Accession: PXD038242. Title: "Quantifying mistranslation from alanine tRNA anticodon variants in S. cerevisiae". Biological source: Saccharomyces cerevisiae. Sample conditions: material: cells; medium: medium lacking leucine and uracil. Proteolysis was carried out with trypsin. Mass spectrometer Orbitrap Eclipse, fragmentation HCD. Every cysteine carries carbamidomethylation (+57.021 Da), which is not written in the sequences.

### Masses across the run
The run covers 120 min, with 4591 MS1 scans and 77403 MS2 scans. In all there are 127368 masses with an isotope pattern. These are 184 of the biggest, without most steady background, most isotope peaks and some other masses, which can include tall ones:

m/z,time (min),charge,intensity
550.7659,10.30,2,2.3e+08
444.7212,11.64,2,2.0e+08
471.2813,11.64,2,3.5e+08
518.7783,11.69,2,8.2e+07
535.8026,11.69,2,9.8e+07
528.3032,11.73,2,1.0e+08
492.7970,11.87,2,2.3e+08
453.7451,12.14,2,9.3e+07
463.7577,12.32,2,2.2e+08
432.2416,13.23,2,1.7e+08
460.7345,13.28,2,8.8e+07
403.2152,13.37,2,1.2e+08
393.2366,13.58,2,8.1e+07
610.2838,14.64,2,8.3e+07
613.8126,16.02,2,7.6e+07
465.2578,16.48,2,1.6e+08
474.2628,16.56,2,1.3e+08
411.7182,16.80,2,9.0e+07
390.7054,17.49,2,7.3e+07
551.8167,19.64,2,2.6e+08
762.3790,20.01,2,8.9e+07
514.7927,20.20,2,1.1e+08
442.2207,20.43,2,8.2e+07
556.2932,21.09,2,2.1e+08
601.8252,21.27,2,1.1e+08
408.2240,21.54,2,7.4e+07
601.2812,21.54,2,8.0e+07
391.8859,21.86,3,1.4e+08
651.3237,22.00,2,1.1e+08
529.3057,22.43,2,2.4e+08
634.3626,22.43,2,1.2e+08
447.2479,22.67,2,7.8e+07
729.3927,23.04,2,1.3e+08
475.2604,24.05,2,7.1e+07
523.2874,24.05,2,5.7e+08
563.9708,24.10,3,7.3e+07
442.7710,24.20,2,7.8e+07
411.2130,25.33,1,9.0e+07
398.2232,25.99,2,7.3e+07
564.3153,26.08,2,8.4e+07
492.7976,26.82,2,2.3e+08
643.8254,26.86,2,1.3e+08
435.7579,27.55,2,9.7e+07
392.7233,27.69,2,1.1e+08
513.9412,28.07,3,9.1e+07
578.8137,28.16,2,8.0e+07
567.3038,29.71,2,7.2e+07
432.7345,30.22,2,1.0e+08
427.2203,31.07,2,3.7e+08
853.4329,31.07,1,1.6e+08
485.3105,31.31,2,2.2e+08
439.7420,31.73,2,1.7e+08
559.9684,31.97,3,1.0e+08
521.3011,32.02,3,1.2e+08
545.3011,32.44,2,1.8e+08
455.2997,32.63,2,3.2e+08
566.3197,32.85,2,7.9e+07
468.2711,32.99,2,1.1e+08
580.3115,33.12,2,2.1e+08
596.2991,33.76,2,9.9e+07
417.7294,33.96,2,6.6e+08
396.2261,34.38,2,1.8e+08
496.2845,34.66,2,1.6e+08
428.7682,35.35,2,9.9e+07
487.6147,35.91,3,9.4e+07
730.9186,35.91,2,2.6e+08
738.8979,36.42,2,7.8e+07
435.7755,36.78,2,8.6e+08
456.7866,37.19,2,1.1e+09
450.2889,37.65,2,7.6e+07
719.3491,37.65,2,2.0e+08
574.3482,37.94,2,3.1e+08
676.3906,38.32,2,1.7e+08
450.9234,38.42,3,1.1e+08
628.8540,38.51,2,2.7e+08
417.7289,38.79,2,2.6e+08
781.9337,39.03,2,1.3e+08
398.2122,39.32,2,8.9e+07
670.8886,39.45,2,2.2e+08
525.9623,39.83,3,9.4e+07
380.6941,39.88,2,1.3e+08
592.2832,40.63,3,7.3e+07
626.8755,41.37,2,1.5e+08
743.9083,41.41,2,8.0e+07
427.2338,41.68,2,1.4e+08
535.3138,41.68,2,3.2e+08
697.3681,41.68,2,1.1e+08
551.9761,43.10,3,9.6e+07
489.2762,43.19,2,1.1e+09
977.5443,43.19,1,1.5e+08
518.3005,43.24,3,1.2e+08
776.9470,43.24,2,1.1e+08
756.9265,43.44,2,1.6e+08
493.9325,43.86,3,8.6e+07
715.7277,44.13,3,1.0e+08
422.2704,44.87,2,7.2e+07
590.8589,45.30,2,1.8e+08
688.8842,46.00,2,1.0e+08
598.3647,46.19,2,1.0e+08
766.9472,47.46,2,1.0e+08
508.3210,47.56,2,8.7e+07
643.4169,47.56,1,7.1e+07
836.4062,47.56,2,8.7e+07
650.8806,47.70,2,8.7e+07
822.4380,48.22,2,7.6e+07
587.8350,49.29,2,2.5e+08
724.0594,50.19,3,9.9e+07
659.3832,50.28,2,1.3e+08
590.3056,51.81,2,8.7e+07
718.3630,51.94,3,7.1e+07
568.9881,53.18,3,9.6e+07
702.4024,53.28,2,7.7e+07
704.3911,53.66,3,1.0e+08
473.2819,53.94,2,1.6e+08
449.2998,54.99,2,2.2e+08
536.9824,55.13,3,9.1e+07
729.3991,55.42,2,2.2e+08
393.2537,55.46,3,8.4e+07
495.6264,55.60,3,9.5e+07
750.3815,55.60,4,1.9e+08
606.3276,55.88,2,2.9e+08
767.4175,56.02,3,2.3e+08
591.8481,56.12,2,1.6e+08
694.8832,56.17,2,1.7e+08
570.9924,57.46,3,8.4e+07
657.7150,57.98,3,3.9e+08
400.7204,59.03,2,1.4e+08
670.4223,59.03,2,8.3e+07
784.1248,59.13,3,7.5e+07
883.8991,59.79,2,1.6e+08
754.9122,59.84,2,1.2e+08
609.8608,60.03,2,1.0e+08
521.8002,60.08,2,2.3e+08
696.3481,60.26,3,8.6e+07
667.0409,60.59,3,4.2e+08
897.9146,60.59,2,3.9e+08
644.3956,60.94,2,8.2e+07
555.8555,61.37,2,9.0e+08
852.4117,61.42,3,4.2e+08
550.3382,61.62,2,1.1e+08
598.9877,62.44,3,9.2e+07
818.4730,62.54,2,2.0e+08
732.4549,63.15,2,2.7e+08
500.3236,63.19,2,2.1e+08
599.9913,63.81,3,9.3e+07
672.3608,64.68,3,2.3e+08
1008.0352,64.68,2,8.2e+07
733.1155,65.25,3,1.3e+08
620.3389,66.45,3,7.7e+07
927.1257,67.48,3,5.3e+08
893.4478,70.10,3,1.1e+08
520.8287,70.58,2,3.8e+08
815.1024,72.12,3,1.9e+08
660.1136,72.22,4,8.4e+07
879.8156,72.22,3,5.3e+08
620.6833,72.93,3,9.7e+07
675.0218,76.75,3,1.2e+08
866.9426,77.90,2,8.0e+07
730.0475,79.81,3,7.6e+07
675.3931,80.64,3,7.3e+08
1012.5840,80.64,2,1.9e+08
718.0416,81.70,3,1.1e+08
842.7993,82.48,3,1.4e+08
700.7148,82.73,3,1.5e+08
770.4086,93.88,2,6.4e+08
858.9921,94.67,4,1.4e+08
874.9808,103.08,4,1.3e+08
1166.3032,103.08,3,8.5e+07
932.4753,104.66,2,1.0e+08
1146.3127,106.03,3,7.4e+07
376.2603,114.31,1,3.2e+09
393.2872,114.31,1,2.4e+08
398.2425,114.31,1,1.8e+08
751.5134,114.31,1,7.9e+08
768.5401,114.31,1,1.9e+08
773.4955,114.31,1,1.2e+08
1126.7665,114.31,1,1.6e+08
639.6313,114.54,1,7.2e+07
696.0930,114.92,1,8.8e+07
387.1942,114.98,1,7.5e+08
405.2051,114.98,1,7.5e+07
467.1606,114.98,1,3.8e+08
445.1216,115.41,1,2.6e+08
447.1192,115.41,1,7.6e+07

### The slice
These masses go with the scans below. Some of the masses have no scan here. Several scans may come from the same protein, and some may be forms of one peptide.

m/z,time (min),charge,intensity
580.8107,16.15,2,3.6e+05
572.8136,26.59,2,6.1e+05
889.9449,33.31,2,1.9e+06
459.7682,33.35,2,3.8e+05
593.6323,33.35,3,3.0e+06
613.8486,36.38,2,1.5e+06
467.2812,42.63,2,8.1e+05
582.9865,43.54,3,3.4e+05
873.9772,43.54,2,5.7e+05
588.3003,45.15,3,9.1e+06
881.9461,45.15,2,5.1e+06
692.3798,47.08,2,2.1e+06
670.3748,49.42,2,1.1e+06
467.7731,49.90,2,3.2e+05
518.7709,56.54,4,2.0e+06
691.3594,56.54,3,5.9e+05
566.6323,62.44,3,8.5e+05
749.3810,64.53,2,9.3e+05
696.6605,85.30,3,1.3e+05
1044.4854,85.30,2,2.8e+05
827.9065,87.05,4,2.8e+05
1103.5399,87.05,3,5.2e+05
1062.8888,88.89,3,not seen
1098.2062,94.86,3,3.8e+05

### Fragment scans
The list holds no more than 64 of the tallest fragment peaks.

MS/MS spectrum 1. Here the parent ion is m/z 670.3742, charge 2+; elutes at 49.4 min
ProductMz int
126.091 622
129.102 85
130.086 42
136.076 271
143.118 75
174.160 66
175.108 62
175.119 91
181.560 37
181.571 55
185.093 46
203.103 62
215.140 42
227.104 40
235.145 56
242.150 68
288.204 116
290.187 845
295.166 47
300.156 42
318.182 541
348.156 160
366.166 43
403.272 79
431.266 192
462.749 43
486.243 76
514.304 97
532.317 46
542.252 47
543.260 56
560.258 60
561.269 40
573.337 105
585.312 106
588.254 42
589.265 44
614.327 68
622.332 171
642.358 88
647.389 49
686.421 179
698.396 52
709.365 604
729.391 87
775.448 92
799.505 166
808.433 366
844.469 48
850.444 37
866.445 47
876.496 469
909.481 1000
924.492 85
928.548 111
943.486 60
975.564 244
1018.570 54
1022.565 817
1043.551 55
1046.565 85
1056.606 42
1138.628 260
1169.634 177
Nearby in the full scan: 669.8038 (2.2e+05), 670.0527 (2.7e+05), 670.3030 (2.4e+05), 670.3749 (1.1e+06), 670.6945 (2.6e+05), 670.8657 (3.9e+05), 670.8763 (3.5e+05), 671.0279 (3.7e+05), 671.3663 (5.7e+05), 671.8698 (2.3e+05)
Labelled peaks: 175.119 [y1], 622.332 [y5], 709.365 [y6], 808.433 [y7], 909.481 [y8], 1022.565 [y9], 1169.634 [y10], 318.182 [b2], 431.266 [b3], 532.317 [b4], 514.304 [b4-H2O], 143.118 [a1], 290.187 [a2], 403.272 [a3], 215.140 [internal-IT], 126.091 [imm K(ac)-NH3], 136.076 [imm Y]
Call: K[Acetyl]FITVSGK[Acetyl]YGR (good)
Protein: ISWI chromatin-remodeling complex ATPase ISW1 (ISW1, P38144)

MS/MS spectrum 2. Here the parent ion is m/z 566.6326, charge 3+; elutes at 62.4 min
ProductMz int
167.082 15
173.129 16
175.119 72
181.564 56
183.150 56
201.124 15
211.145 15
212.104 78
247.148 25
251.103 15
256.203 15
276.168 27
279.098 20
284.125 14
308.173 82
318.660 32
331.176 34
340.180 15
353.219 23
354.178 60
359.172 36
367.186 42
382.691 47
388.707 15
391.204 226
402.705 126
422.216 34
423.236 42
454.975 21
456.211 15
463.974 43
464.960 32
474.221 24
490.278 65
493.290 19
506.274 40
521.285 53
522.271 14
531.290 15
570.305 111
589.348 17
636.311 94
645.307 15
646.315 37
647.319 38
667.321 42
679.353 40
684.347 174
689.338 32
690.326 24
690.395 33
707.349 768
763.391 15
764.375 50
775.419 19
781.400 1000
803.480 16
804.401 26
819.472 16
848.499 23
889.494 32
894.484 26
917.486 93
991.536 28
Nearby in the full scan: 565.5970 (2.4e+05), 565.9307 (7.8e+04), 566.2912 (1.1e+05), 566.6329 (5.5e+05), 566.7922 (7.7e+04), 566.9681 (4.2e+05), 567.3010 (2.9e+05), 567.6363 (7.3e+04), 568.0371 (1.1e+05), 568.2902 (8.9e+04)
Labelled peaks: 175.119 [y1], 276.168 [y2], 423.236 [y3], 570.305 [y4], 684.347 [y5], 781.400 [y6], 391.204 [y6++], 894.484 [y7], 991.536 [y8], 308.173 [b2], 422.216 [b3], 521.285 [b4], 636.311 [b5], 318.660 [b5++], 707.349 [b6], 354.178 [b6++], 804.401 [b7], 402.705 [b7++], 917.486 [b8], 667.321 [y5-NH3], 763.391 [y6-H2O], 382.691 [y6-NH3++], 689.338 [b6-H2O], 690.326 [b6-NH3], 493.290 [a4], 679.353 [a6], 889.494 [a8], 183.150 [internal-PI-CO], 211.145 [internal-PI], 212.104 [internal-PN], 284.125 [internal-DAP], 359.172 [internal-PNF]
Call: K[Acetyl]HNVDAPIPNFFTR (good)
Protein: Vacuolar amino acid transporter 3 (AVT3, P36062)

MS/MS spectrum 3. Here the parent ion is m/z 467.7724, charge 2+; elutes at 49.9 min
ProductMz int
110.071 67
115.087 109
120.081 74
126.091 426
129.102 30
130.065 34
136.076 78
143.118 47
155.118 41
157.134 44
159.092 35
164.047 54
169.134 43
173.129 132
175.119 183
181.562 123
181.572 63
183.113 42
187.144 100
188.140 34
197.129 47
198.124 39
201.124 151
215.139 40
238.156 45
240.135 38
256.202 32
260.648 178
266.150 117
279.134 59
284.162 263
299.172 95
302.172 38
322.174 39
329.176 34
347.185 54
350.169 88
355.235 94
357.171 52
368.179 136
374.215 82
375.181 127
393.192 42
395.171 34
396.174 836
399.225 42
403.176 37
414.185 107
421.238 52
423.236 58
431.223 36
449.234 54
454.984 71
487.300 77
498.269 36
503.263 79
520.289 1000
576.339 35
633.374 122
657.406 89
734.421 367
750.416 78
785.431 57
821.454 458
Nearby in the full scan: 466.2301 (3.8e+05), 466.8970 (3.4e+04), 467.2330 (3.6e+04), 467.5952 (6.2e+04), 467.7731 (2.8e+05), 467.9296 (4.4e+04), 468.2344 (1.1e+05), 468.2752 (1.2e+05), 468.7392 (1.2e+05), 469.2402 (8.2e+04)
Labelled peaks: 175.119 [y1], 423.236 [y3], 520.289 [y4], 260.648 [y4++], 633.374 [y5], 734.421 [y6], 821.454 [y7], 201.124 [b2], 302.172 [b3], 503.263 [y4-NH3], 183.113 [b2-H2O], 284.162 [b3-H2O], 173.129 [a2], 187.144 [internal-TL-CO], 197.129 [internal-TL-H2O], 215.139 [internal-TL], 399.225 [internal-STLP], 120.081 [imm F]
Call: LSTLPFTR (firm)
Protein: Putative methyltransferase YMR310C (YMR310C, Q04867)

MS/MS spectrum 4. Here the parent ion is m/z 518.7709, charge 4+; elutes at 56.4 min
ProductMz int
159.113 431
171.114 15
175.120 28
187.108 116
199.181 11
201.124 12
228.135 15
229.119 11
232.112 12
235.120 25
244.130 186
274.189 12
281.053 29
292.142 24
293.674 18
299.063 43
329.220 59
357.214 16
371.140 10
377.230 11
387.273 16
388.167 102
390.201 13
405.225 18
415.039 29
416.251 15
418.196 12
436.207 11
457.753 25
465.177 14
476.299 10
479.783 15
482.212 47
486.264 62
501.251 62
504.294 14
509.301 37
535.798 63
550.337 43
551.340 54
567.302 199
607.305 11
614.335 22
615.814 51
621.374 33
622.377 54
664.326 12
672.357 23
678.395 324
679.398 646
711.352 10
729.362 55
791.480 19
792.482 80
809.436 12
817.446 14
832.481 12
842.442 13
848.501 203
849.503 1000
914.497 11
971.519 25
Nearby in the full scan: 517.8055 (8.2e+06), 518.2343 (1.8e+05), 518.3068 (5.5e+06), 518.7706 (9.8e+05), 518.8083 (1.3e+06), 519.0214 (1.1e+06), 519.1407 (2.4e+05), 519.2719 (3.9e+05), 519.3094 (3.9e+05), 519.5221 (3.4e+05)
Labelled peaks: 175.120 [y1], 567.302 [y5], 817.446 [y7], 914.497 [y8], 457.753 [y8++], 971.519 [y9], 486.264 [y9++], 535.798 [y10++], 615.814 [y11++], 672.357 [y12++], 388.167 [b3], 501.251 [b4], 614.335 [b5], 729.362 [b6], 842.442 [b7], 607.305 [y11-NH3++], 371.140 [b3-NH3], 711.352 [b6-H2O]
Call: CGK[Acetyl]LIDLCVGPHIPHTGR (good)
Protein: Threonine--tRNA ligase, cytoplasmic (THS1, P04801)

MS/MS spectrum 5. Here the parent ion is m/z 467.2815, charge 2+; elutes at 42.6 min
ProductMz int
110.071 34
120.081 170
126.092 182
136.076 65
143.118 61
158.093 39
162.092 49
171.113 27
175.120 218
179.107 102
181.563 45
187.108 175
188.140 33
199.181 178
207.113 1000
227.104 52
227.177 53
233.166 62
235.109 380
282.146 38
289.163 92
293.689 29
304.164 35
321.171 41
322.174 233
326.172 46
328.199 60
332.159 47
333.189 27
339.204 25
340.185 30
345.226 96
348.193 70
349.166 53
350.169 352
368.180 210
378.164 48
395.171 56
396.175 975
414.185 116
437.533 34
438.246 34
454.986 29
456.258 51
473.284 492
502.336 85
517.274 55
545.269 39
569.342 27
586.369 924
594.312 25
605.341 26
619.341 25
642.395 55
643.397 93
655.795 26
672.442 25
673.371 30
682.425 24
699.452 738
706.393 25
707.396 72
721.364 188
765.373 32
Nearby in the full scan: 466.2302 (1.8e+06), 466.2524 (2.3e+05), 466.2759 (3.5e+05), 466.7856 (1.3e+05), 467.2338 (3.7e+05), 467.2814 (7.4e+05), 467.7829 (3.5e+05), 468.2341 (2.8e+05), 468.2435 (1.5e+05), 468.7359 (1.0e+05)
Labelled peaks: 175.120 [y1], 345.226 [y2], 473.284 [y3], 586.369 [y4], 293.689 [y4++], 699.452 [y5], 235.109 [b2], 348.193 [b3], 158.093 [y1-NH3], 328.199 [y2-NH3], 456.258 [y3-NH3], 569.342 [y4-NH3], 682.425 [y5-NH3], 207.113 [a2], 199.181 [internal-II-CO], 227.177 [internal-II], 120.081 [imm F], 126.092 [imm K(ac)-NH3], 143.118 [imm K(ac)]
Call: SFIIQK[Acetyl]R (firm)
Protein: Vacuolar amino acid transporter 3 (AVT3, P36062)

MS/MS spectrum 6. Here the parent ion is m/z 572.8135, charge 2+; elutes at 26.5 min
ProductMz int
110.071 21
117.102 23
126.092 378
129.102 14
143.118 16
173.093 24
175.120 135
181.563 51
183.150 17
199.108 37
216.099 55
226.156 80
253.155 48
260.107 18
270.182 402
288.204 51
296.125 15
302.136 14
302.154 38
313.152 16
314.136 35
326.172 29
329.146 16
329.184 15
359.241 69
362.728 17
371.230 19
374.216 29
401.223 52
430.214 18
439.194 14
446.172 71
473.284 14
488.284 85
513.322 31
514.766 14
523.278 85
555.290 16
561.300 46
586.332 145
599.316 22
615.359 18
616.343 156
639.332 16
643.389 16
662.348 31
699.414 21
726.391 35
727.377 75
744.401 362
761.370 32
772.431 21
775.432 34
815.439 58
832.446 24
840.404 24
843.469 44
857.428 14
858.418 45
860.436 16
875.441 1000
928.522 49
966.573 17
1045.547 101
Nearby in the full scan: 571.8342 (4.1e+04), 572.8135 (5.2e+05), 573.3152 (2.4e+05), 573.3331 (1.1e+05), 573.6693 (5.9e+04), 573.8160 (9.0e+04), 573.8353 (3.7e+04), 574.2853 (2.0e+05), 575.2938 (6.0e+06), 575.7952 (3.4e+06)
Labelled peaks: 175.120 [y1], 288.204 [y2], 359.241 [y3], 488.284 [y4], 616.343 [y5], 744.401 [y6], 875.441 [y7], 1045.547 [y8], 523.278 [y8++], 270.182 [b2], 401.223 [b3], 857.428 [b7], 599.316 [y5-NH3], 726.391 [y6-H2O], 727.377 [y6-NH3], 858.418 [y7-NH3], 514.766 [y8-NH3++], 253.155 [b2-NH3], 639.332 [b5-H2O], 260.107 [internal-MQ], 302.154 [internal-K[Acetyl]M], 329.146 [internal-QEA], 430.214 [internal-K[Acetyl]MQ], 126.092 [imm K(ac)-NH3], 143.118 [imm K(ac)]
Call: VK[Acetyl]MQQEALR (firm)
Protein: ISWI chromatin-remodeling complex ATPase ISW1 (ISW1, P38144)

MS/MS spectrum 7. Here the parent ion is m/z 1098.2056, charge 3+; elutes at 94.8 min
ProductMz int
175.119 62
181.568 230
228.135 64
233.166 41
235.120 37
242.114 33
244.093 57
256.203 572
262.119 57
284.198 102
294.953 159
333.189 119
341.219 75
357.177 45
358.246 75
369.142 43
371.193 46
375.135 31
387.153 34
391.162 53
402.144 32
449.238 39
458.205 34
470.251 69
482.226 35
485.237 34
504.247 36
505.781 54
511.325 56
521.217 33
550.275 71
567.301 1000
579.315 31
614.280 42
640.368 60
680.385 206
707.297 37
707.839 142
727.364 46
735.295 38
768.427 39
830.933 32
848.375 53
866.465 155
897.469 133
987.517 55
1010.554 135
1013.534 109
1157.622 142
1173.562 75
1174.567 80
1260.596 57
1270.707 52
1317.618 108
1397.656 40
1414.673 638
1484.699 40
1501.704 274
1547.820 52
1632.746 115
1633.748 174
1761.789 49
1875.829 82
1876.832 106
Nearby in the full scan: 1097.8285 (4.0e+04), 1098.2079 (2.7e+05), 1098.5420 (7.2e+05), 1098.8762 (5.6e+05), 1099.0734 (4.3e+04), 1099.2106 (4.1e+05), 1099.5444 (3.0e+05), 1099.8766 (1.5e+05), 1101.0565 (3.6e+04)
Labelled peaks: 175.119 [y1], 333.189 [y3], 470.251 [y4], 567.301 [y5], 680.385 [y6], 866.465 [y7], 1013.534 [y8], 1173.562 [y9], 1260.596 [y10], 1317.618 [y11], 1414.673 [y12], 707.839 [y12++], 1501.704 [y13], 1632.746 [y14], 1761.789 [y15], 1875.829 [y16], 284.198 [b2], 341.219 [b3], 511.325 [b4], 640.368 [b5], 768.427 [b6], 897.469 [b7], 449.238 [b7++], 1010.554 [b8], 505.781 [b8++], 1157.622 [b9], 579.315 [b9++], 1270.707 [b10], 830.933 [b13++], 550.275 [y5-NH3], 1397.656 [y12-NH3], 256.203 [a2], 228.135 [internal-GK[Acetyl]], 235.120 [internal-PH], 242.114 [internal-SPG], 244.093 [internal-NE], 262.119 [internal-FN], 357.177 [internal-GK[Acetyl]E], 369.142 [internal-EQE-H2O], 371.193 [internal-QEL], 375.135 [internal-NEM], 387.153 [internal-EQE], 391.162 [internal-FNE], 402.144 [internal-PGSC], 485.237 [internal-GK[Acetyl]EQ], 504.247 [internal-LFNE], 735.295 [internal-PGSCFW], 1174.567 [y9 M+1], 1633.748 [y14 M+1], 1876.832 [y16 M+1]
Call: K[Acetyl]IGK[Acetyl]EQELFLFNEMSPGSCFWLPHGTR (fair); else [Acetyl]-KIGK[Acetyl]EQELFLFNEMSPGSCFWLPHGTR (speculative)
Localization is not certain.
Protein: Threonine--tRNA ligase, cytoplasmic (THS1, P04801)

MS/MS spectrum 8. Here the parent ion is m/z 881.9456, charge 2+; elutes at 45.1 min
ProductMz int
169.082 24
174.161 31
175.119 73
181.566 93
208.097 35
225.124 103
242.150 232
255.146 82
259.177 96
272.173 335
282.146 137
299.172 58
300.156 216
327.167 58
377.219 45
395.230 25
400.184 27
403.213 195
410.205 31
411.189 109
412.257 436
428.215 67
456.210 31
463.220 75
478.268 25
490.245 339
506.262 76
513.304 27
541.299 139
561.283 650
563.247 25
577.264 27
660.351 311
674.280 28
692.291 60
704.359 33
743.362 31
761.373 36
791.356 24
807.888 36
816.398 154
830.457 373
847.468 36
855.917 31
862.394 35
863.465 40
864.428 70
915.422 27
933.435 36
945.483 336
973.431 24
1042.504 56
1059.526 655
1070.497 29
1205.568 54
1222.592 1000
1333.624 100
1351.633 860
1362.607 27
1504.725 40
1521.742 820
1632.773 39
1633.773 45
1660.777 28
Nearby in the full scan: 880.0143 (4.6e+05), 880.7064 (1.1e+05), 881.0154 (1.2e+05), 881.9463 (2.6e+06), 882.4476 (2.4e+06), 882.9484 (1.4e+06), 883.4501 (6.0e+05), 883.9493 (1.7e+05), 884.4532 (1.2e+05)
Labelled peaks: 175.119 [y1], 272.173 [y2], 403.213 [y3], 490.245 [y4], 561.283 [y5], 660.351 [y6], 830.457 [y7], 945.483 [y8], 1059.526 [y9], 1222.592 [y10], 1351.633 [y11], 1521.742 [y12], 761.373 [y12++], 242.150 [b2], 412.257 [b3], 541.299 [b4], 704.359 [b5], 933.435 [b7], 255.146 [y2-NH3], 1042.504 [y9-NH3], 1205.568 [y10-NH3], 1333.624 [y11-H2O], 1504.725 [y12-NH3], 1632.773 [y13-NH3], 816.398 [y13-H2O++], 225.124 [b2-NH3], 395.230 [b3-NH3], 915.422 [b7-H2O], 513.304 [a4], 282.146 [internal-K[Acetyl]E-H2O], 299.172 [internal-QK[Acetyl]], 300.156 [internal-K[Acetyl]E], 400.184 [internal-NDK[Acetyl]], 410.205 [internal-QK[Acetyl]E-H2O], 428.215 [internal-QK[Acetyl]E], 463.220 [internal-K[Acetyl]EY], 563.247 [internal-YNDK[Acetyl]], 577.264 [internal-K[Acetyl]EYN], 1633.773 [y13-NH3 M+1]
Call: LQK[Acetyl]EYNDK[Acetyl]VASMPR (good)
Protein: Threonine--tRNA ligase, cytoplasmic (THS1, P04801)

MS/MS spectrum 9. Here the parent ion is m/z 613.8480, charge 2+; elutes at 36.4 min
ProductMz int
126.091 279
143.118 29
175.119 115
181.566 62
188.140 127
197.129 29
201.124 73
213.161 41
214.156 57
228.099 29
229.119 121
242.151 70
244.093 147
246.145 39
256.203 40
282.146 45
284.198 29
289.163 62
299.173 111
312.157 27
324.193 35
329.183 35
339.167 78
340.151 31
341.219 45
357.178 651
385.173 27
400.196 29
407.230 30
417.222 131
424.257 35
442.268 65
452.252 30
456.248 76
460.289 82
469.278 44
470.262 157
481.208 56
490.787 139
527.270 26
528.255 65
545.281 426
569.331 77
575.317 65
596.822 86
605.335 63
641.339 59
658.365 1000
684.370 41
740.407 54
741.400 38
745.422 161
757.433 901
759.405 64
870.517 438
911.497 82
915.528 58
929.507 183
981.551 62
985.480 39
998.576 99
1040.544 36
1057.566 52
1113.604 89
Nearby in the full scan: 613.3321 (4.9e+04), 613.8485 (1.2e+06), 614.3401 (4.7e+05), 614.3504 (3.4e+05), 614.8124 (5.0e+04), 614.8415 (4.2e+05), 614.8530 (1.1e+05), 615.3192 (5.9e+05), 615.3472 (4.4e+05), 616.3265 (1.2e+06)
Labelled peaks: 175.119 [y1], 289.163 [y2], 417.222 [y3], 545.281 [y4], 658.365 [y5], 757.433 [y6], 870.517 [y7], 998.576 [y8], 1113.604 [y9], 229.119 [b2], 357.178 [b3], 470.262 [b4], 569.331 [b5], 400.196 [y3-NH3], 527.270 [y4-H2O], 528.255 [y4-NH3], 641.339 [y5-NH3], 740.407 [y6-NH3], 981.551 [y8-NH3], 339.167 [b3-H2O], 340.151 [b3-NH3], 452.252 [b4-H2O], 201.124 [a2], 329.183 [a3], 442.268 [a4], 605.335 [p-NH3++], 213.161 [internal-LV], 214.156 [internal-QL-CO], 242.151 [internal-QL], 244.093 [internal-DQ], 341.219 [internal-QLV], 456.248 [internal-DQLV], 469.278 [internal-VIQQ]
Call: LDQLVIQQNR (firm)
Protein: ISWI chromatin-remodeling complex ATPase ISW1 (ISW1, P38144)

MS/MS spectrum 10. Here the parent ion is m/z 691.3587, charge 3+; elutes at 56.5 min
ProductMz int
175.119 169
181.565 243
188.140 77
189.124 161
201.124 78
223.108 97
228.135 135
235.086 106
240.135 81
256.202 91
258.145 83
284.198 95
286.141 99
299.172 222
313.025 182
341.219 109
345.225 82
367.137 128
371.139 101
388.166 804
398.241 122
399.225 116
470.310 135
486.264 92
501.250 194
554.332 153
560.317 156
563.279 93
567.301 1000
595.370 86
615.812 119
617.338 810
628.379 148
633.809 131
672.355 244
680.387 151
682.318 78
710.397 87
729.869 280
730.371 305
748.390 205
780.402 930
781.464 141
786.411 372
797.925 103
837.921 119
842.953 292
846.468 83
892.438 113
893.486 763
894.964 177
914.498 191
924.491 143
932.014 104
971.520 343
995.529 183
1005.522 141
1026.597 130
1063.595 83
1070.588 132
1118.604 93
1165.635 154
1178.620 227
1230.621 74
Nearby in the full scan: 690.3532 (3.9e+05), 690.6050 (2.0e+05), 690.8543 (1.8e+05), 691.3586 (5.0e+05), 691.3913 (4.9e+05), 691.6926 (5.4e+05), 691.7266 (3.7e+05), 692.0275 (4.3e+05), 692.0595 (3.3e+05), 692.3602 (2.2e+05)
The same neutral mass as scan 4, at another charge and at about the same time. Recurring here: scan 4's b4, y1, y5, y8, y9, y9++, y11++ and y12++.
Labelled peaks: 175.119 [y1], 567.301 [y5], 680.387 [y6], 914.498 [y8], 971.520 [y9], 486.264 [y9++], 1070.588 [y10], 1230.621 [y11], 615.812 [y11++], 672.355 [y12++], 729.869 [y13++], 786.411 [y14++], 842.953 [y15++], 388.166 [b3], 501.250 [b4], 371.139 [b3-NH3], 341.219 [internal-GK[Acetyl]L], 730.371 [y13++ M+1]
Call: CGK[Acetyl]LIDLCVGPHIPHTGR (firm)
Protein: Threonine--tRNA ligase, cytoplasmic (THS1, P04801)

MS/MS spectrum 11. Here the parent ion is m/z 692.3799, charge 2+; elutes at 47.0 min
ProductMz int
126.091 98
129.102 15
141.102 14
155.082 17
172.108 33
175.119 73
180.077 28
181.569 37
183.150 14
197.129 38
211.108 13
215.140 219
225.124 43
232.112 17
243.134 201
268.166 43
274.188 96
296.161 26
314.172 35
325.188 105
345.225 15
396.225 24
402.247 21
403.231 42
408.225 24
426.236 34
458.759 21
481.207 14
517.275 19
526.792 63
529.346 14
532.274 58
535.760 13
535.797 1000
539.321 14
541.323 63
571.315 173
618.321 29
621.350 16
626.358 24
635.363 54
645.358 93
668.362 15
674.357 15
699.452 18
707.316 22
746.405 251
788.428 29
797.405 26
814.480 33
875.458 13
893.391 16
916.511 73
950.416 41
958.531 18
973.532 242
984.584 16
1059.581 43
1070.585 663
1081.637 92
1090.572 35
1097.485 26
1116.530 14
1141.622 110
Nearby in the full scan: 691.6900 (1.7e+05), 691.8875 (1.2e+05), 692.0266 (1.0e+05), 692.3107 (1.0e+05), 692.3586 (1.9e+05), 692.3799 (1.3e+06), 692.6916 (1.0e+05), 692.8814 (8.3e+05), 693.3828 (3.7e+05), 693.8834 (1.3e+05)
Labelled peaks: 175.119 [y1], 274.188 [y2], 403.231 [y3], 532.274 [y4], 645.358 [y5], 746.405 [y6], 916.511 [y7], 458.759 [y7++], 973.532 [y8], 1070.585 [y9], 535.797 [y9++], 1141.622 [y10], 571.315 [y10++], 243.134 [b2], 314.172 [b3], 526.792 [y9-H2O++], 225.124 [b2-H2O], 296.161 [b3-H2O], 215.140 [a2], 155.082 [internal-PG], 325.188 [internal-PGK[Acetyl]], 396.225 [internal-APGK[Acetyl]], 426.236 [internal-PGK[Acetyl]T], 539.321 [internal-PGK[Acetyl]TL], 668.362 [internal-PGK[Acetyl]TLE], 126.091 [imm K(ac)-NH3]
Call: ELAPGK[Acetyl]TLEEVR (firm)
Protein: ISWI chromatin-remodeling complex ATPase ISW1 (ISW1, P38144)

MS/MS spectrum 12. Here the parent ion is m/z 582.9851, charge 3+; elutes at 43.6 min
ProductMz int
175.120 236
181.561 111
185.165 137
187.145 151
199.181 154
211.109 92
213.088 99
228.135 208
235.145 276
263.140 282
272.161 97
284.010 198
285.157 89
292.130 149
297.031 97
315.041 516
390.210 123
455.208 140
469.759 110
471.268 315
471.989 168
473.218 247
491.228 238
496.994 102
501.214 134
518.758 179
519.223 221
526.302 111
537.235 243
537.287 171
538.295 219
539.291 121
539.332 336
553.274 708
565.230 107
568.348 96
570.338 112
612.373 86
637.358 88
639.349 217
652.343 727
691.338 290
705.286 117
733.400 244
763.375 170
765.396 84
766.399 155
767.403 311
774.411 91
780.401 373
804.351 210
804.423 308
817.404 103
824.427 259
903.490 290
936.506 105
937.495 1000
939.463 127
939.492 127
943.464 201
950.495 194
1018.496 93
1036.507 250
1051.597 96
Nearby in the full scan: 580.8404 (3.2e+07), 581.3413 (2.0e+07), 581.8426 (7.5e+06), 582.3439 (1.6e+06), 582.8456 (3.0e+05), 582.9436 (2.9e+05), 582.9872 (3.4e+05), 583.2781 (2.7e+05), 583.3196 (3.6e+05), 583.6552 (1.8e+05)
Labelled peaks: 175.120 [y1], 538.295 [y4], 639.349 [y5], 767.403 [y7], 824.427 [y8], 939.463 [y9], 1036.507 [y10], 518.758 [y10++], 612.373 [b5], 1018.496 [y10-H2O], 185.165 [a2]
Call: LVQTK[Acetyl]VPDGGATTVYR (firm)
Protein: Threonine--tRNA ligase, cytoplasmic (THS1, P04801)

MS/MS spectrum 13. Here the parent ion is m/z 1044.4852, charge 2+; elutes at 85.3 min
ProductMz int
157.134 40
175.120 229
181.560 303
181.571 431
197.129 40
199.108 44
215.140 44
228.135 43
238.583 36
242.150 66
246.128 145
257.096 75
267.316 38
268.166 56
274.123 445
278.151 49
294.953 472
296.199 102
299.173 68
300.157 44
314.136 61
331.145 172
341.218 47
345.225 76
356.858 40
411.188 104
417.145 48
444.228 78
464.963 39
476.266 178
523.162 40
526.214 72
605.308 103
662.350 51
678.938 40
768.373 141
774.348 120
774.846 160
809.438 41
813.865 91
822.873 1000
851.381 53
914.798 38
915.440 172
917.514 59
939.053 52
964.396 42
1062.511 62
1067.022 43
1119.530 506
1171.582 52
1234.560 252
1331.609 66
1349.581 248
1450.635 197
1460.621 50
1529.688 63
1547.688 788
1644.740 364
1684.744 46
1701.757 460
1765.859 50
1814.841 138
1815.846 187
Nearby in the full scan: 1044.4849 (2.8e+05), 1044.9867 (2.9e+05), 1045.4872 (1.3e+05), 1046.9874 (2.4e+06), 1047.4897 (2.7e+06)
Labelled peaks: 175.120 [y1], 345.225 [y3], 476.266 [y4], 605.308 [y5], 768.373 [y6], 915.440 [y7], 1062.511 [y8], 1119.530 [y9], 1234.560 [y10], 1349.581 [y11], 1450.635 [y12], 1547.688 [y13], 774.348 [y13++], 1644.740 [y14], 822.873 [y14++], 1701.757 [y15], 851.381 [y15++], 1814.841 [y16], 274.123 [b2], 444.228 [b4], 1529.688 [y13-H2O], 813.865 [y14-H2O++], 1684.744 [y15-NH3], 246.128 [a2], 199.108 [internal-PT], 268.166 [internal-LGP], 314.136 [internal-PTD], 331.145 [internal-CLG], 411.188 [internal-PPTD], 526.214 [internal-PPTDD], 774.846 [y13++ M+1], 1815.846 [y16 M+1]
Call: ICLGPPTDDGFFYEMAVR (firm)
Protein: Threonine--tRNA ligase, cytoplasmic (THS1, P04801)

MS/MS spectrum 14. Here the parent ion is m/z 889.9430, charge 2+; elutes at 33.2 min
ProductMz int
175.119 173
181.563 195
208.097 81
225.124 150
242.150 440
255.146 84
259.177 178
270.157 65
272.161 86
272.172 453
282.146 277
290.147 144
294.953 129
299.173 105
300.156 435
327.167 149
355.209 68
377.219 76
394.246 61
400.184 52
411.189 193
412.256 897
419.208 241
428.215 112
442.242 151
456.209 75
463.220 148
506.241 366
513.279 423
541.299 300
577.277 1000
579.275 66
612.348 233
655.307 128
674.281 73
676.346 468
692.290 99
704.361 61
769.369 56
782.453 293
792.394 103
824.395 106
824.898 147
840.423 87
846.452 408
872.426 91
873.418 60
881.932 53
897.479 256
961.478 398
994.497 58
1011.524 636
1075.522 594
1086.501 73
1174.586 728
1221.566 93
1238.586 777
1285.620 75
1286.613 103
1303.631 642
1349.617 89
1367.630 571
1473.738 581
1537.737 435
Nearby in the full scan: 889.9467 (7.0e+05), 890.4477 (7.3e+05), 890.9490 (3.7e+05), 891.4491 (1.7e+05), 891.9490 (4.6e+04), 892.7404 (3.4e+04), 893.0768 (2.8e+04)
Against scan 8, this peptide measures about 15.99 Da heavier. Shared peaks include scan 8's b2, b3, b4, b5, y1 and y2. Moved by the same mass: scan 8's y3 to 419.208, y4 to 506.241, y5 to 577.277, y6 to 676.346, y7 to 846.452.
Labelled peaks: 175.119 [y1], 272.172 [y2], 419.208 [y3], 506.241 [y4], 577.277 [y5], 676.346 [y6], 846.452 [y7], 961.478 [y8], 1075.522 [y9], 1238.586 [y10], 1367.630 [y11], 1537.737 [y12], 769.369 [y12++], 242.150 [b2], 412.256 [b3], 541.299 [b4], 704.361 [b5], 255.146 [y2-NH3], 355.209 [y3-CH4SO], 442.242 [y4-CH4SO], 513.279 [y5-CH4SO], 612.348 [y6-CH4SO], 782.453 [y7-CH4SO], 897.479 [y8-CH4SO], 1011.524 [y9-CH4SO], 1174.586 [y10-CH4SO], 1221.566 [y10-NH3], 1303.631 [y11-CH4SO], 1349.617 [y11-H2O], 1473.738 [y12-CH4SO], 824.395 [y13-H2O++], 225.124 [b2-NH3], 394.246 [b3-H2O], 272.161 [internal-K[Acetyl]E-CO], 282.146 [internal-K[Acetyl]E-H2O], 299.173 [internal-QK[Acetyl]], 300.156 [internal-K[Acetyl]E], 400.184 [internal-NDK[Acetyl]], 428.215 [internal-QK[Acetyl]E], 463.220 [internal-K[Acetyl]EY], 824.898 [y13-H2O++ M+1]
Call: LQK[Acetyl]EYNDK[Acetyl]VASM[Oxidation]PR (good)
Protein: Threonine--tRNA ligase, cytoplasmic (THS1, P04801)

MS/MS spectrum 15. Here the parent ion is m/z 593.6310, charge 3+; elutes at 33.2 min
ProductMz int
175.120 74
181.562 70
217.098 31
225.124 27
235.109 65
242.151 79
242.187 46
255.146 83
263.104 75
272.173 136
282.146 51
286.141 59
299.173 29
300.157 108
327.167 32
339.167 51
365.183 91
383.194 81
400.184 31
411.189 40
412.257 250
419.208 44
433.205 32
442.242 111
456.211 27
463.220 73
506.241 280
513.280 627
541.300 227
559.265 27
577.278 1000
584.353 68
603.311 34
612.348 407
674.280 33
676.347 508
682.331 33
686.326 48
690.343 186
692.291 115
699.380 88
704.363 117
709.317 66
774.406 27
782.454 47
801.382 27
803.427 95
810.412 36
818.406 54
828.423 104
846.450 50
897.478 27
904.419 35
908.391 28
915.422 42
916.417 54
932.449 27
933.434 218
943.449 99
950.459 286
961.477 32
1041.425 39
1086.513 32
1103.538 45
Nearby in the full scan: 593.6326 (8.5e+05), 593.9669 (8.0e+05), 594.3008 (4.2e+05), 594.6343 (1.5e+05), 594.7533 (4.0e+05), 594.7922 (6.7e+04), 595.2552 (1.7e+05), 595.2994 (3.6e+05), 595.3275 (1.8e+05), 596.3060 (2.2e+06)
Same neutral mass as scan 14, at another charge and at about the same time. Recurring here: that scan's y1, y2, y3, y4, y5, y6, y7 and y8.
Labelled peaks: 175.120 [y1], 272.173 [y2], 419.208 [y3], 506.241 [y4], 577.278 [y5], 676.347 [y6], 846.450 [y7], 961.477 [y8], 242.151 [b2], 412.257 [b3], 541.300 [b4], 704.363 [b5], 818.406 [b6], 933.434 [b7], 1103.538 [b8], 255.146 [y2-NH3], 442.242 [y4-CH4SO], 513.280 [y5-CH4SO], 559.265 [y5-H2O], 612.348 [y6-CH4SO], 782.454 [y7-CH4SO], 897.478 [y8-CH4SO], 225.124 [b2-NH3], 801.382 [b6-NH3], 915.422 [b7-H2O], 1086.513 [b8-NH3], 282.146 [internal-K[Acetyl]E-H2O], 286.141 [internal-DK[Acetyl]], 299.173 [internal-QK[Acetyl]], 300.157 [internal-K[Acetyl]E], 400.184 [internal-NDK[Acetyl]], 463.220 [internal-K[Acetyl]EY]
Call: LQK[Acetyl]EYNDK[Acetyl]VASM[Oxidation]PR (good)
Protein: Threonine--tRNA ligase, cytoplasmic (THS1, P04801)

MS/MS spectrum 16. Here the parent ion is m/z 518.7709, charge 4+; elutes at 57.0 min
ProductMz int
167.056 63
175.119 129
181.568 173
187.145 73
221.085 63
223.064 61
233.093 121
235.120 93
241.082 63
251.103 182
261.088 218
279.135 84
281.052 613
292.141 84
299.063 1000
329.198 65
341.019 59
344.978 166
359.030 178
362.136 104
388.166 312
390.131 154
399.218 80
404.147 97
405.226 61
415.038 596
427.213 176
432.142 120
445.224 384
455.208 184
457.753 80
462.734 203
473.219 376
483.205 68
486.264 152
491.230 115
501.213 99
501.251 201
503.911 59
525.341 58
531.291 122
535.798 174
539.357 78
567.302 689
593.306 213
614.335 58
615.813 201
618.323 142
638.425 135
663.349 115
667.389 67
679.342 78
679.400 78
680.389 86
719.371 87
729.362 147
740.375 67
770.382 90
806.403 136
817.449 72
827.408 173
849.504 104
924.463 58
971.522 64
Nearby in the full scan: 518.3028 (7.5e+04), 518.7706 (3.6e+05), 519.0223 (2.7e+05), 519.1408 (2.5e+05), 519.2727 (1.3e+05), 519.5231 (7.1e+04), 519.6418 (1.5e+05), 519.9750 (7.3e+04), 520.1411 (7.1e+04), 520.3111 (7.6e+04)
Same precursor as scan 4. The peaks in common include that scan's y1, y5, y7, y8++, y9, y9++, y10++ and y11++.
Labelled peaks: 175.119 [y1], 567.302 [y5], 680.389 [y6], 817.449 [y7], 457.753 [y8++], 971.522 [y9], 486.264 [y9++], 535.798 [y10++], 615.813 [y11++], 388.166 [b3], 501.251 [b4], 614.335 [b5], 729.362 [b6], 292.141 [internal-GPH], 405.226 [internal-GPHI]
Call: CGK[Acetyl]LIDLCVGPHIPHTGR (good); else [Acetyl]-CGKLIDLCVGPHIPHTGR (speculative)
Localization is not certain.
Protein: Threonine--tRNA ligase, cytoplasmic (THS1, P04801)

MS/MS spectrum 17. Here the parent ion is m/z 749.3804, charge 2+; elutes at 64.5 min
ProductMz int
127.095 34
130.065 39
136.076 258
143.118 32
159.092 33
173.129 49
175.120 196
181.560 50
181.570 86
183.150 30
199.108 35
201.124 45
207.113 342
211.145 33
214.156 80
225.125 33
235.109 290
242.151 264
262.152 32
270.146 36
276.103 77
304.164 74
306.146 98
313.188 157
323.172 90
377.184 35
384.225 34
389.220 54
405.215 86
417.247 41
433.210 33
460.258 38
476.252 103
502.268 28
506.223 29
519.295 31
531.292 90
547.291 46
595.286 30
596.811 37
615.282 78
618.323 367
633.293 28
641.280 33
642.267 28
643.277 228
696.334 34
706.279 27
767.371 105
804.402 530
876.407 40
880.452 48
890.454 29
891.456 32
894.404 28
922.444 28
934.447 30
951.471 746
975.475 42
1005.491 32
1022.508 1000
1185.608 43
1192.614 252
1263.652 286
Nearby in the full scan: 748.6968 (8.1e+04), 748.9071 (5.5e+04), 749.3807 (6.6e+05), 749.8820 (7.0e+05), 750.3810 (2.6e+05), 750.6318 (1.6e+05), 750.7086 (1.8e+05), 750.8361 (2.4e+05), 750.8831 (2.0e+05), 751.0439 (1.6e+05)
Labelled peaks: 175.120 [y1], 304.164 [y2], 417.247 [y3], 531.292 [y4], 618.323 [y5], 804.402 [y6], 951.471 [y7], 1022.508 [y8], 1192.614 [y9], 596.811 [y9++], 1263.652 [y10], 235.109 [b2], 306.146 [b3], 476.252 [b4], 547.291 [b5], 934.447 [y7-NH3], 1005.491 [y8-NH3], 207.113 [a2], 519.295 [a5], 214.156 [internal-AK[Acetyl]-CO], 242.151 [internal-AK[Acetyl]], 313.188 [internal-AK[Acetyl]A], 389.220 [internal-K[Acetyl]AF], 405.215 [internal-YAK[Acetyl]], 460.258 [internal-AK[Acetyl]AF], 136.076 [imm Y], 143.118 [imm K(ac)], 159.092 [imm W]
Call: AYAK[Acetyl]AFWSNIER (firm)
Protein: ISWI chromatin-remodeling complex ATPase ISW1 (ISW1, P38144)

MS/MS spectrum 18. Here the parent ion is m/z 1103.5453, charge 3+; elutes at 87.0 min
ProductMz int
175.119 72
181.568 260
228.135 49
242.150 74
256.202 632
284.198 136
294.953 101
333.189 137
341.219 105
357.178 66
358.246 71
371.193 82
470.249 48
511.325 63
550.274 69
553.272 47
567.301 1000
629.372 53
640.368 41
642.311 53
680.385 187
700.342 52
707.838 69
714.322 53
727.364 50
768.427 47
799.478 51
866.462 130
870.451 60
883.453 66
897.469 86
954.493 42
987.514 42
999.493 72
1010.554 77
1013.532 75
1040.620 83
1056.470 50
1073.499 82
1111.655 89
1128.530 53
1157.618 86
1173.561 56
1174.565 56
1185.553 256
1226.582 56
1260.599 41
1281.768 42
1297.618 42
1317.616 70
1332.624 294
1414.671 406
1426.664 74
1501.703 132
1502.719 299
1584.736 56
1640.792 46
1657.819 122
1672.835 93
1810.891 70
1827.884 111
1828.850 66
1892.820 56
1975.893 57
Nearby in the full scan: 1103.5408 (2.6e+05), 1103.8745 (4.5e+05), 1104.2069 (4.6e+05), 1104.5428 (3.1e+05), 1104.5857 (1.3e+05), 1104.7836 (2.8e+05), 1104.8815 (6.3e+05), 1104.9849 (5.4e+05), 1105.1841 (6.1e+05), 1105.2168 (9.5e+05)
Labelled peaks: 175.119 [y1], 333.189 [y3], 470.249 [y4], 567.301 [y5], 680.385 [y6], 866.462 [y7], 1013.532 [y8], 1173.561 [y9], 1260.599 [y10], 1317.616 [y11], 1414.671 [y12], 707.838 [y12++], 1501.703 [y13], 284.198 [b2], 341.219 [b3], 511.325 [b4], 640.368 [b5], 768.427 [b6], 897.469 [b7], 1010.554 [b8], 1157.618 [b9], 550.274 [y5-NH3], 1584.736 [y14-CH4SO], 256.202 [a2], 228.135 [internal-GK[Acetyl]], 357.178 [internal-GK[Acetyl]E], 371.193 [internal-QEL], 1174.565 [y9 M+1]
Call: K[Acetyl]IGK[Acetyl]EQELFLFNEM[Oxidation]SPGSCFWLPHGTR (good)
Protein: Threonine--tRNA ligase, cytoplasmic (THS1, P04801)

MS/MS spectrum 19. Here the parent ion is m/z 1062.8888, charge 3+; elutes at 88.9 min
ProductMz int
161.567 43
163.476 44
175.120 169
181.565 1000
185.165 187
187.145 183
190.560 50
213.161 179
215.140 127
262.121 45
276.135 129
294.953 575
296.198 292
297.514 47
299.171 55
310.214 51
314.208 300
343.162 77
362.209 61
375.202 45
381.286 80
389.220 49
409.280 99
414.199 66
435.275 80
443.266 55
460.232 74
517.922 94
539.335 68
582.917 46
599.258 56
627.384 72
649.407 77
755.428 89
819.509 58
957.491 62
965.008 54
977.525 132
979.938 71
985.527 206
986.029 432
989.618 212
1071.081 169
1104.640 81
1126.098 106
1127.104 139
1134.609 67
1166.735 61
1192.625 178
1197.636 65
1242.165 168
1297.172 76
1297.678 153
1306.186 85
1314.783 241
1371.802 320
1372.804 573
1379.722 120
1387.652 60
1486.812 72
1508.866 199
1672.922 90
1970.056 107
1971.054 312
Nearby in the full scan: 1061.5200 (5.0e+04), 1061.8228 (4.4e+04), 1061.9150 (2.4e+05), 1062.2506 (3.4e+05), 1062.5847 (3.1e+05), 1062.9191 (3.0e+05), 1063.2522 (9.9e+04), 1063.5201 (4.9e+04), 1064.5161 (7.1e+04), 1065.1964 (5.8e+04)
Labelled peaks: nothing assigned
Call: unidentified

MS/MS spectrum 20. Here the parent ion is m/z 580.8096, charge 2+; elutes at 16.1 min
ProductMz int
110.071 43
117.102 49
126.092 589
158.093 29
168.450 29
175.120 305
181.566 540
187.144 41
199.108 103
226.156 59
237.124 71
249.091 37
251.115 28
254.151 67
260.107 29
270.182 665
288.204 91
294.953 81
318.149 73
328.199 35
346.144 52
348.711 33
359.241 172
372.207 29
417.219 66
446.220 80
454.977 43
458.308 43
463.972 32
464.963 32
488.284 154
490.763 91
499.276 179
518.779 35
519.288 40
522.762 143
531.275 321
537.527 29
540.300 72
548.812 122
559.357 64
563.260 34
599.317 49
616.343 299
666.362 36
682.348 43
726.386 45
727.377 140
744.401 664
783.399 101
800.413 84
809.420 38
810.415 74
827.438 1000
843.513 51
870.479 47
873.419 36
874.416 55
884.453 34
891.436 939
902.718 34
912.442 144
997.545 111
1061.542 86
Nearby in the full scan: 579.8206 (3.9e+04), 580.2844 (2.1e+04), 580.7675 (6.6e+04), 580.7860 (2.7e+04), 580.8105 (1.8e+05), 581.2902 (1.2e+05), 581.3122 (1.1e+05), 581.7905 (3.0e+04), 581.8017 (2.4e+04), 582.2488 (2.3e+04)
Against scan 6, the neutral mass is about 15.99 Da heavier. The peaks in common include that scan's b2, y1, y2, y3, y4, y5 and y6. Moved by the same mass, divided by the ion's charge: scan 6's b3 to 417.219, b7 to 873.419, y7 to 891.436, y8 to 1061.542, y8++ to 531.275.
Labelled peaks: 175.120 [y1], 288.204 [y2], 359.241 [y3], 488.284 [y4], 616.343 [y5], 744.401 [y6], 891.436 [y7], 446.220 [y7++], 1061.542 [y8], 531.275 [y8++], 270.182 [b2], 417.219 [b3], 873.419 [b7], 158.093 [y1-NH3], 599.317 [y5-NH3], 726.386 [y6-H2O], 727.377 [y6-NH3], 827.438 [y7-CH4SO], 874.416 [y7-NH3], 997.545 [y8-CH4SO], 499.276 [y8-CH4SO++], 522.762 [y8-NH3++], 809.420 [b7-CH4SO], 548.812 [p-CH4SO++], 318.149 [internal-K[Acetyl]M[Oxidation]], 126.092 [imm K(ac)-NH3]
Call: VK[Acetyl]M[Oxidation]QQEALR (firm)
Protein: ISWI chromatin-remodeling complex ATPase ISW1 (ISW1, P38144)

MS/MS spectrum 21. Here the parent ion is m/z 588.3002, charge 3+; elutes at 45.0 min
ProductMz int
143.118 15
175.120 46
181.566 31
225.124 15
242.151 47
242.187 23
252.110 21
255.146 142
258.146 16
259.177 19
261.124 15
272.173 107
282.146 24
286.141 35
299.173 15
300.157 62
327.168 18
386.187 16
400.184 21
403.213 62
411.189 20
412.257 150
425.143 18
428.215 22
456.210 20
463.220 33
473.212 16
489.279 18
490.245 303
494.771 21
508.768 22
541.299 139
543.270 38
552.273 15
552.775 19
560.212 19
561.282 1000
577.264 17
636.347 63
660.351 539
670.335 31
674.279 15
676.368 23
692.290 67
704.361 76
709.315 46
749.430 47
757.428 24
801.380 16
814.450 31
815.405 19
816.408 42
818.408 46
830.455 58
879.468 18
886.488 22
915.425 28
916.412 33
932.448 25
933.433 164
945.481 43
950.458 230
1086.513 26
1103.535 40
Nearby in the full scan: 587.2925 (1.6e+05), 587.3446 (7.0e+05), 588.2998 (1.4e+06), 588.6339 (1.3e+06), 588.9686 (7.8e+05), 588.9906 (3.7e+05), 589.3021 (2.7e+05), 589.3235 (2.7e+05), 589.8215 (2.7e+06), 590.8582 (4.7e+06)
Same neutral mass as scan 8, at another charge and at about the same time. Shared peaks include scan 8's y1, y2, y3, y4, y5, y6, y7 and y8.
Labelled peaks: 175.120 [y1], 272.173 [y2], 403.213 [y3], 490.245 [y4], 561.282 [y5], 660.351 [y6], 830.455 [y7], 945.481 [y8], 242.151 [b2], 412.257 [b3], 541.299 [b4], 704.361 [b5], 818.408 [b6], 933.433 [b7], 1103.535 [b8], 552.273 [b8++], 255.146 [y2-NH3], 386.187 [y3-NH3], 543.270 [y5-H2O], 225.124 [b2-NH3], 801.380 [b6-NH3], 915.425 [b7-H2O], 916.412 [b7-NH3], 1086.513 [b8-NH3], 676.368 [a5], 258.146 [internal-VAS], 282.146 [internal-K[Acetyl]E-H2O], 286.141 [internal-DK[Acetyl]], 299.173 [internal-QK[Acetyl]], 300.157 [internal-K[Acetyl]E], 400.184 [internal-NDK[Acetyl]], 428.215 [internal-QK[Acetyl]E], 463.220 [internal-K[Acetyl]EY], 577.264 [internal-K[Acetyl]EYN], 143.118 [imm K(ac)], 552.775 [b8++ M+1]
Call: LQK[Acetyl]EYNDK[Acetyl]VASMPR (good)
Protein: Threonine--tRNA ligase, cytoplasmic (THS1, P04801)

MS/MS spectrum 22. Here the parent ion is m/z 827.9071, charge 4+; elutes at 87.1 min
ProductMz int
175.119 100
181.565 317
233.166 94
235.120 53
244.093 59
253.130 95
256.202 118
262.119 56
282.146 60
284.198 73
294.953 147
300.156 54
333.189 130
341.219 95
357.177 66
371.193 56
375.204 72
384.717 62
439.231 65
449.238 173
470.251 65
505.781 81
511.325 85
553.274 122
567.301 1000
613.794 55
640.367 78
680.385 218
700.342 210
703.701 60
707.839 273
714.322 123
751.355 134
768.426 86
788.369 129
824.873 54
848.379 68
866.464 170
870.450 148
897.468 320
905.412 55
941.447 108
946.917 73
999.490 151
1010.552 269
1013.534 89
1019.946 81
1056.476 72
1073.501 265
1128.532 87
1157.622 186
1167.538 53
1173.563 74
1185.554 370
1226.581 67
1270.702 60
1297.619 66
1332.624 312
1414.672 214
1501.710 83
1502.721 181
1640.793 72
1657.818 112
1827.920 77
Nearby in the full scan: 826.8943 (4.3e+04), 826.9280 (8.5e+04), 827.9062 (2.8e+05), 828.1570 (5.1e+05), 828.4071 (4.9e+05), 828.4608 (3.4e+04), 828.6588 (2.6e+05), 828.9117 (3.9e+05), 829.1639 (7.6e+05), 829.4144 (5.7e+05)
Same neutral mass as scan 18, in a different charge state and at about the same time. Shared peaks include that scan's y5, y6, y7, y8, y9, y12, y12++ and y13.
Labelled peaks: 175.119 [y1], 333.189 [y3], 470.251 [y4], 567.301 [y5], 680.385 [y6], 866.464 [y7], 1013.534 [y8], 1173.563 [y9], 1414.672 [y12], 707.839 [y12++], 1501.710 [y13], 751.355 [y13++], 824.873 [y14++], 1019.946 [y17++], 284.198 [b2], 341.219 [b3], 511.325 [b4], 640.367 [b5], 768.426 [b6], 384.717 [b6++], 897.468 [b7], 449.238 [b7++], 1010.552 [b8], 505.781 [b8++], 1157.622 [b9], 1270.702 [b10], 256.202 [a2], 235.120 [internal-PH], 244.093 [internal-NE], 262.119 [internal-FN], 282.146 [internal-K[Acetyl]E-H2O], 300.156 [internal-K[Acetyl]E], 357.177 [internal-GK[Acetyl]E], 371.193 [internal-QEL], 375.204 [internal-LFN]
Call: K[Acetyl]IGK[Acetyl]EQELFLFNEM[Oxidation]SPGSCFWLPHGTR (tentative); else [Acetyl]-KIGK[Acetyl]EQELFLFNEM[Oxidation]SPGSCFWLPHGTR (speculative)
Localization is not certain.
Protein: Threonine--tRNA ligase, cytoplasmic (THS1, P04801), if the peptide is right

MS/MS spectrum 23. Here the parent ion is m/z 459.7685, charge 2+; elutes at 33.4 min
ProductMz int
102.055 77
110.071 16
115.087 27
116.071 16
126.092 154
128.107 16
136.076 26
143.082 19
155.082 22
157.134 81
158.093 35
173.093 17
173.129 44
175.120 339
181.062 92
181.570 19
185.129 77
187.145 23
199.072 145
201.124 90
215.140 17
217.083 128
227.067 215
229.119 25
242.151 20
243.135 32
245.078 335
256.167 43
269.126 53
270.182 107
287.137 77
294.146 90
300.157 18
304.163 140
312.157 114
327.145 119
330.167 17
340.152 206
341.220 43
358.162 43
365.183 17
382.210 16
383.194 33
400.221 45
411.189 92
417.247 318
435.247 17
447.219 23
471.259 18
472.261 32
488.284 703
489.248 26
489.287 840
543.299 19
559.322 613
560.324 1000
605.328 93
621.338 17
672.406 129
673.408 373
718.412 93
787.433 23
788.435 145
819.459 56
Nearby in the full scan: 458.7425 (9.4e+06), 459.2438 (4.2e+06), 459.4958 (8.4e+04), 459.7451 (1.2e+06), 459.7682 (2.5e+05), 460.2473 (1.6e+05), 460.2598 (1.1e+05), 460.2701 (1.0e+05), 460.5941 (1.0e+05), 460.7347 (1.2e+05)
Labelled peaks: 175.120 [y1], 605.328 [y5], 718.412 [y6], 819.459 [y7], 201.124 [b2], 158.093 [y1-NH3], 173.129 [a2]
Call: VTIDTITR (good)
Protein: Putative methyltransferase YMR310C (YMR310C, Q04867)

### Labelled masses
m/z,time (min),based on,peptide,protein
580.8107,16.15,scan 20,VK[Acetyl]M[Oxidation]QQEALR,ISW1
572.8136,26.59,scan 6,VK[Acetyl]MQQEALR,ISW1
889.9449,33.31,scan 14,LQK[Acetyl]EYNDK[Acetyl]VASM[Oxidation]PR,THS1
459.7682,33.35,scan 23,VTIDTITR,YMR310C
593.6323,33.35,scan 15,LQK[Acetyl]EYNDK[Acetyl]VASM[Oxidation]PR,THS1
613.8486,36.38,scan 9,LDQLVIQQNR,ISW1
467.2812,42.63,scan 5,SFIIQK[Acetyl]R,AVT3
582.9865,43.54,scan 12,LVQTK[Acetyl]VPDGGATTVYR,THS1
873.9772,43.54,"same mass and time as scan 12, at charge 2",LVQTK[Acetyl]VPDGGATTVYR,THS1
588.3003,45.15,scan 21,LQK[Acetyl]EYNDK[Acetyl]VASMPR,THS1
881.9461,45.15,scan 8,LQK[Acetyl]EYNDK[Acetyl]VASMPR,THS1
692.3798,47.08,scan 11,ELAPGK[Acetyl]TLEEVR,ISW1
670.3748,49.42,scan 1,K[Acetyl]FITVSGK[Acetyl]YGR,ISW1
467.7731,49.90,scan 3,LSTLPFTR,YMR310C
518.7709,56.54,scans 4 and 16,CGK[Acetyl]LIDLCVGPHIPHTGR,THS1
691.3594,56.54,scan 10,CGK[Acetyl]LIDLCVGPHIPHTGR,THS1
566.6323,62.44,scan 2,K[Acetyl]HNVDAPIPNFFTR,AVT3
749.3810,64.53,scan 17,AYAK[Acetyl]AFWSNIER,ISW1
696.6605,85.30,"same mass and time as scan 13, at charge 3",ICLGPPTDDGFFYEMAVR,THS1
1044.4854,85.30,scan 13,ICLGPPTDDGFFYEMAVR,THS1
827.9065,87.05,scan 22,K[Acetyl]IGK[Acetyl]EQELFLFNEM[Oxidation]SPGSCFWLPHGTR (uncertain),"THS1, if the peptide is right"
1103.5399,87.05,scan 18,K[Acetyl]IGK[Acetyl]EQELFLFNEM[Oxidation]SPGSCFWLPHGTR,THS1
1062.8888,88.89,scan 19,unknown,-
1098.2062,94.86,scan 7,K[Acetyl]IGK[Acetyl]EQELFLFNEMSPGSCFWLPHGTR (site uncertain),THS1

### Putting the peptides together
- Scans 1, 6, 9, 11, 17 and 20: 5 peptides of ISWI chromatin-remodeling complex ATPase ISW1 (ISW1, P38144). These scans cover residues 646-655, 894-904, 913-936 and 957-965 of its 1129 residues.
- Scans 2 and 5: 2 peptides of Vacuolar amino acid transporter 3 (AVT3, P36062). These scans cover residues 221-227 and 229-242 of its 692 residues.
- Scans 3 and 23: 2 peptides of Putative methyltransferase YMR310C (YMR310C, Q04867). These scans cover residues 114-121 and 179-186 of its 317 residues.
- Scans 4, 7, 8, 10, 12, 13, 14, 15, 16, 18 and 21: 5 peptides of Threonine--tRNA ligase, cytoplasmic (THS1, P04801). These scans cover residues 59-72, 169-186, 245-278 and 332-358 of its 734 residues. Scan 22 may belong here too.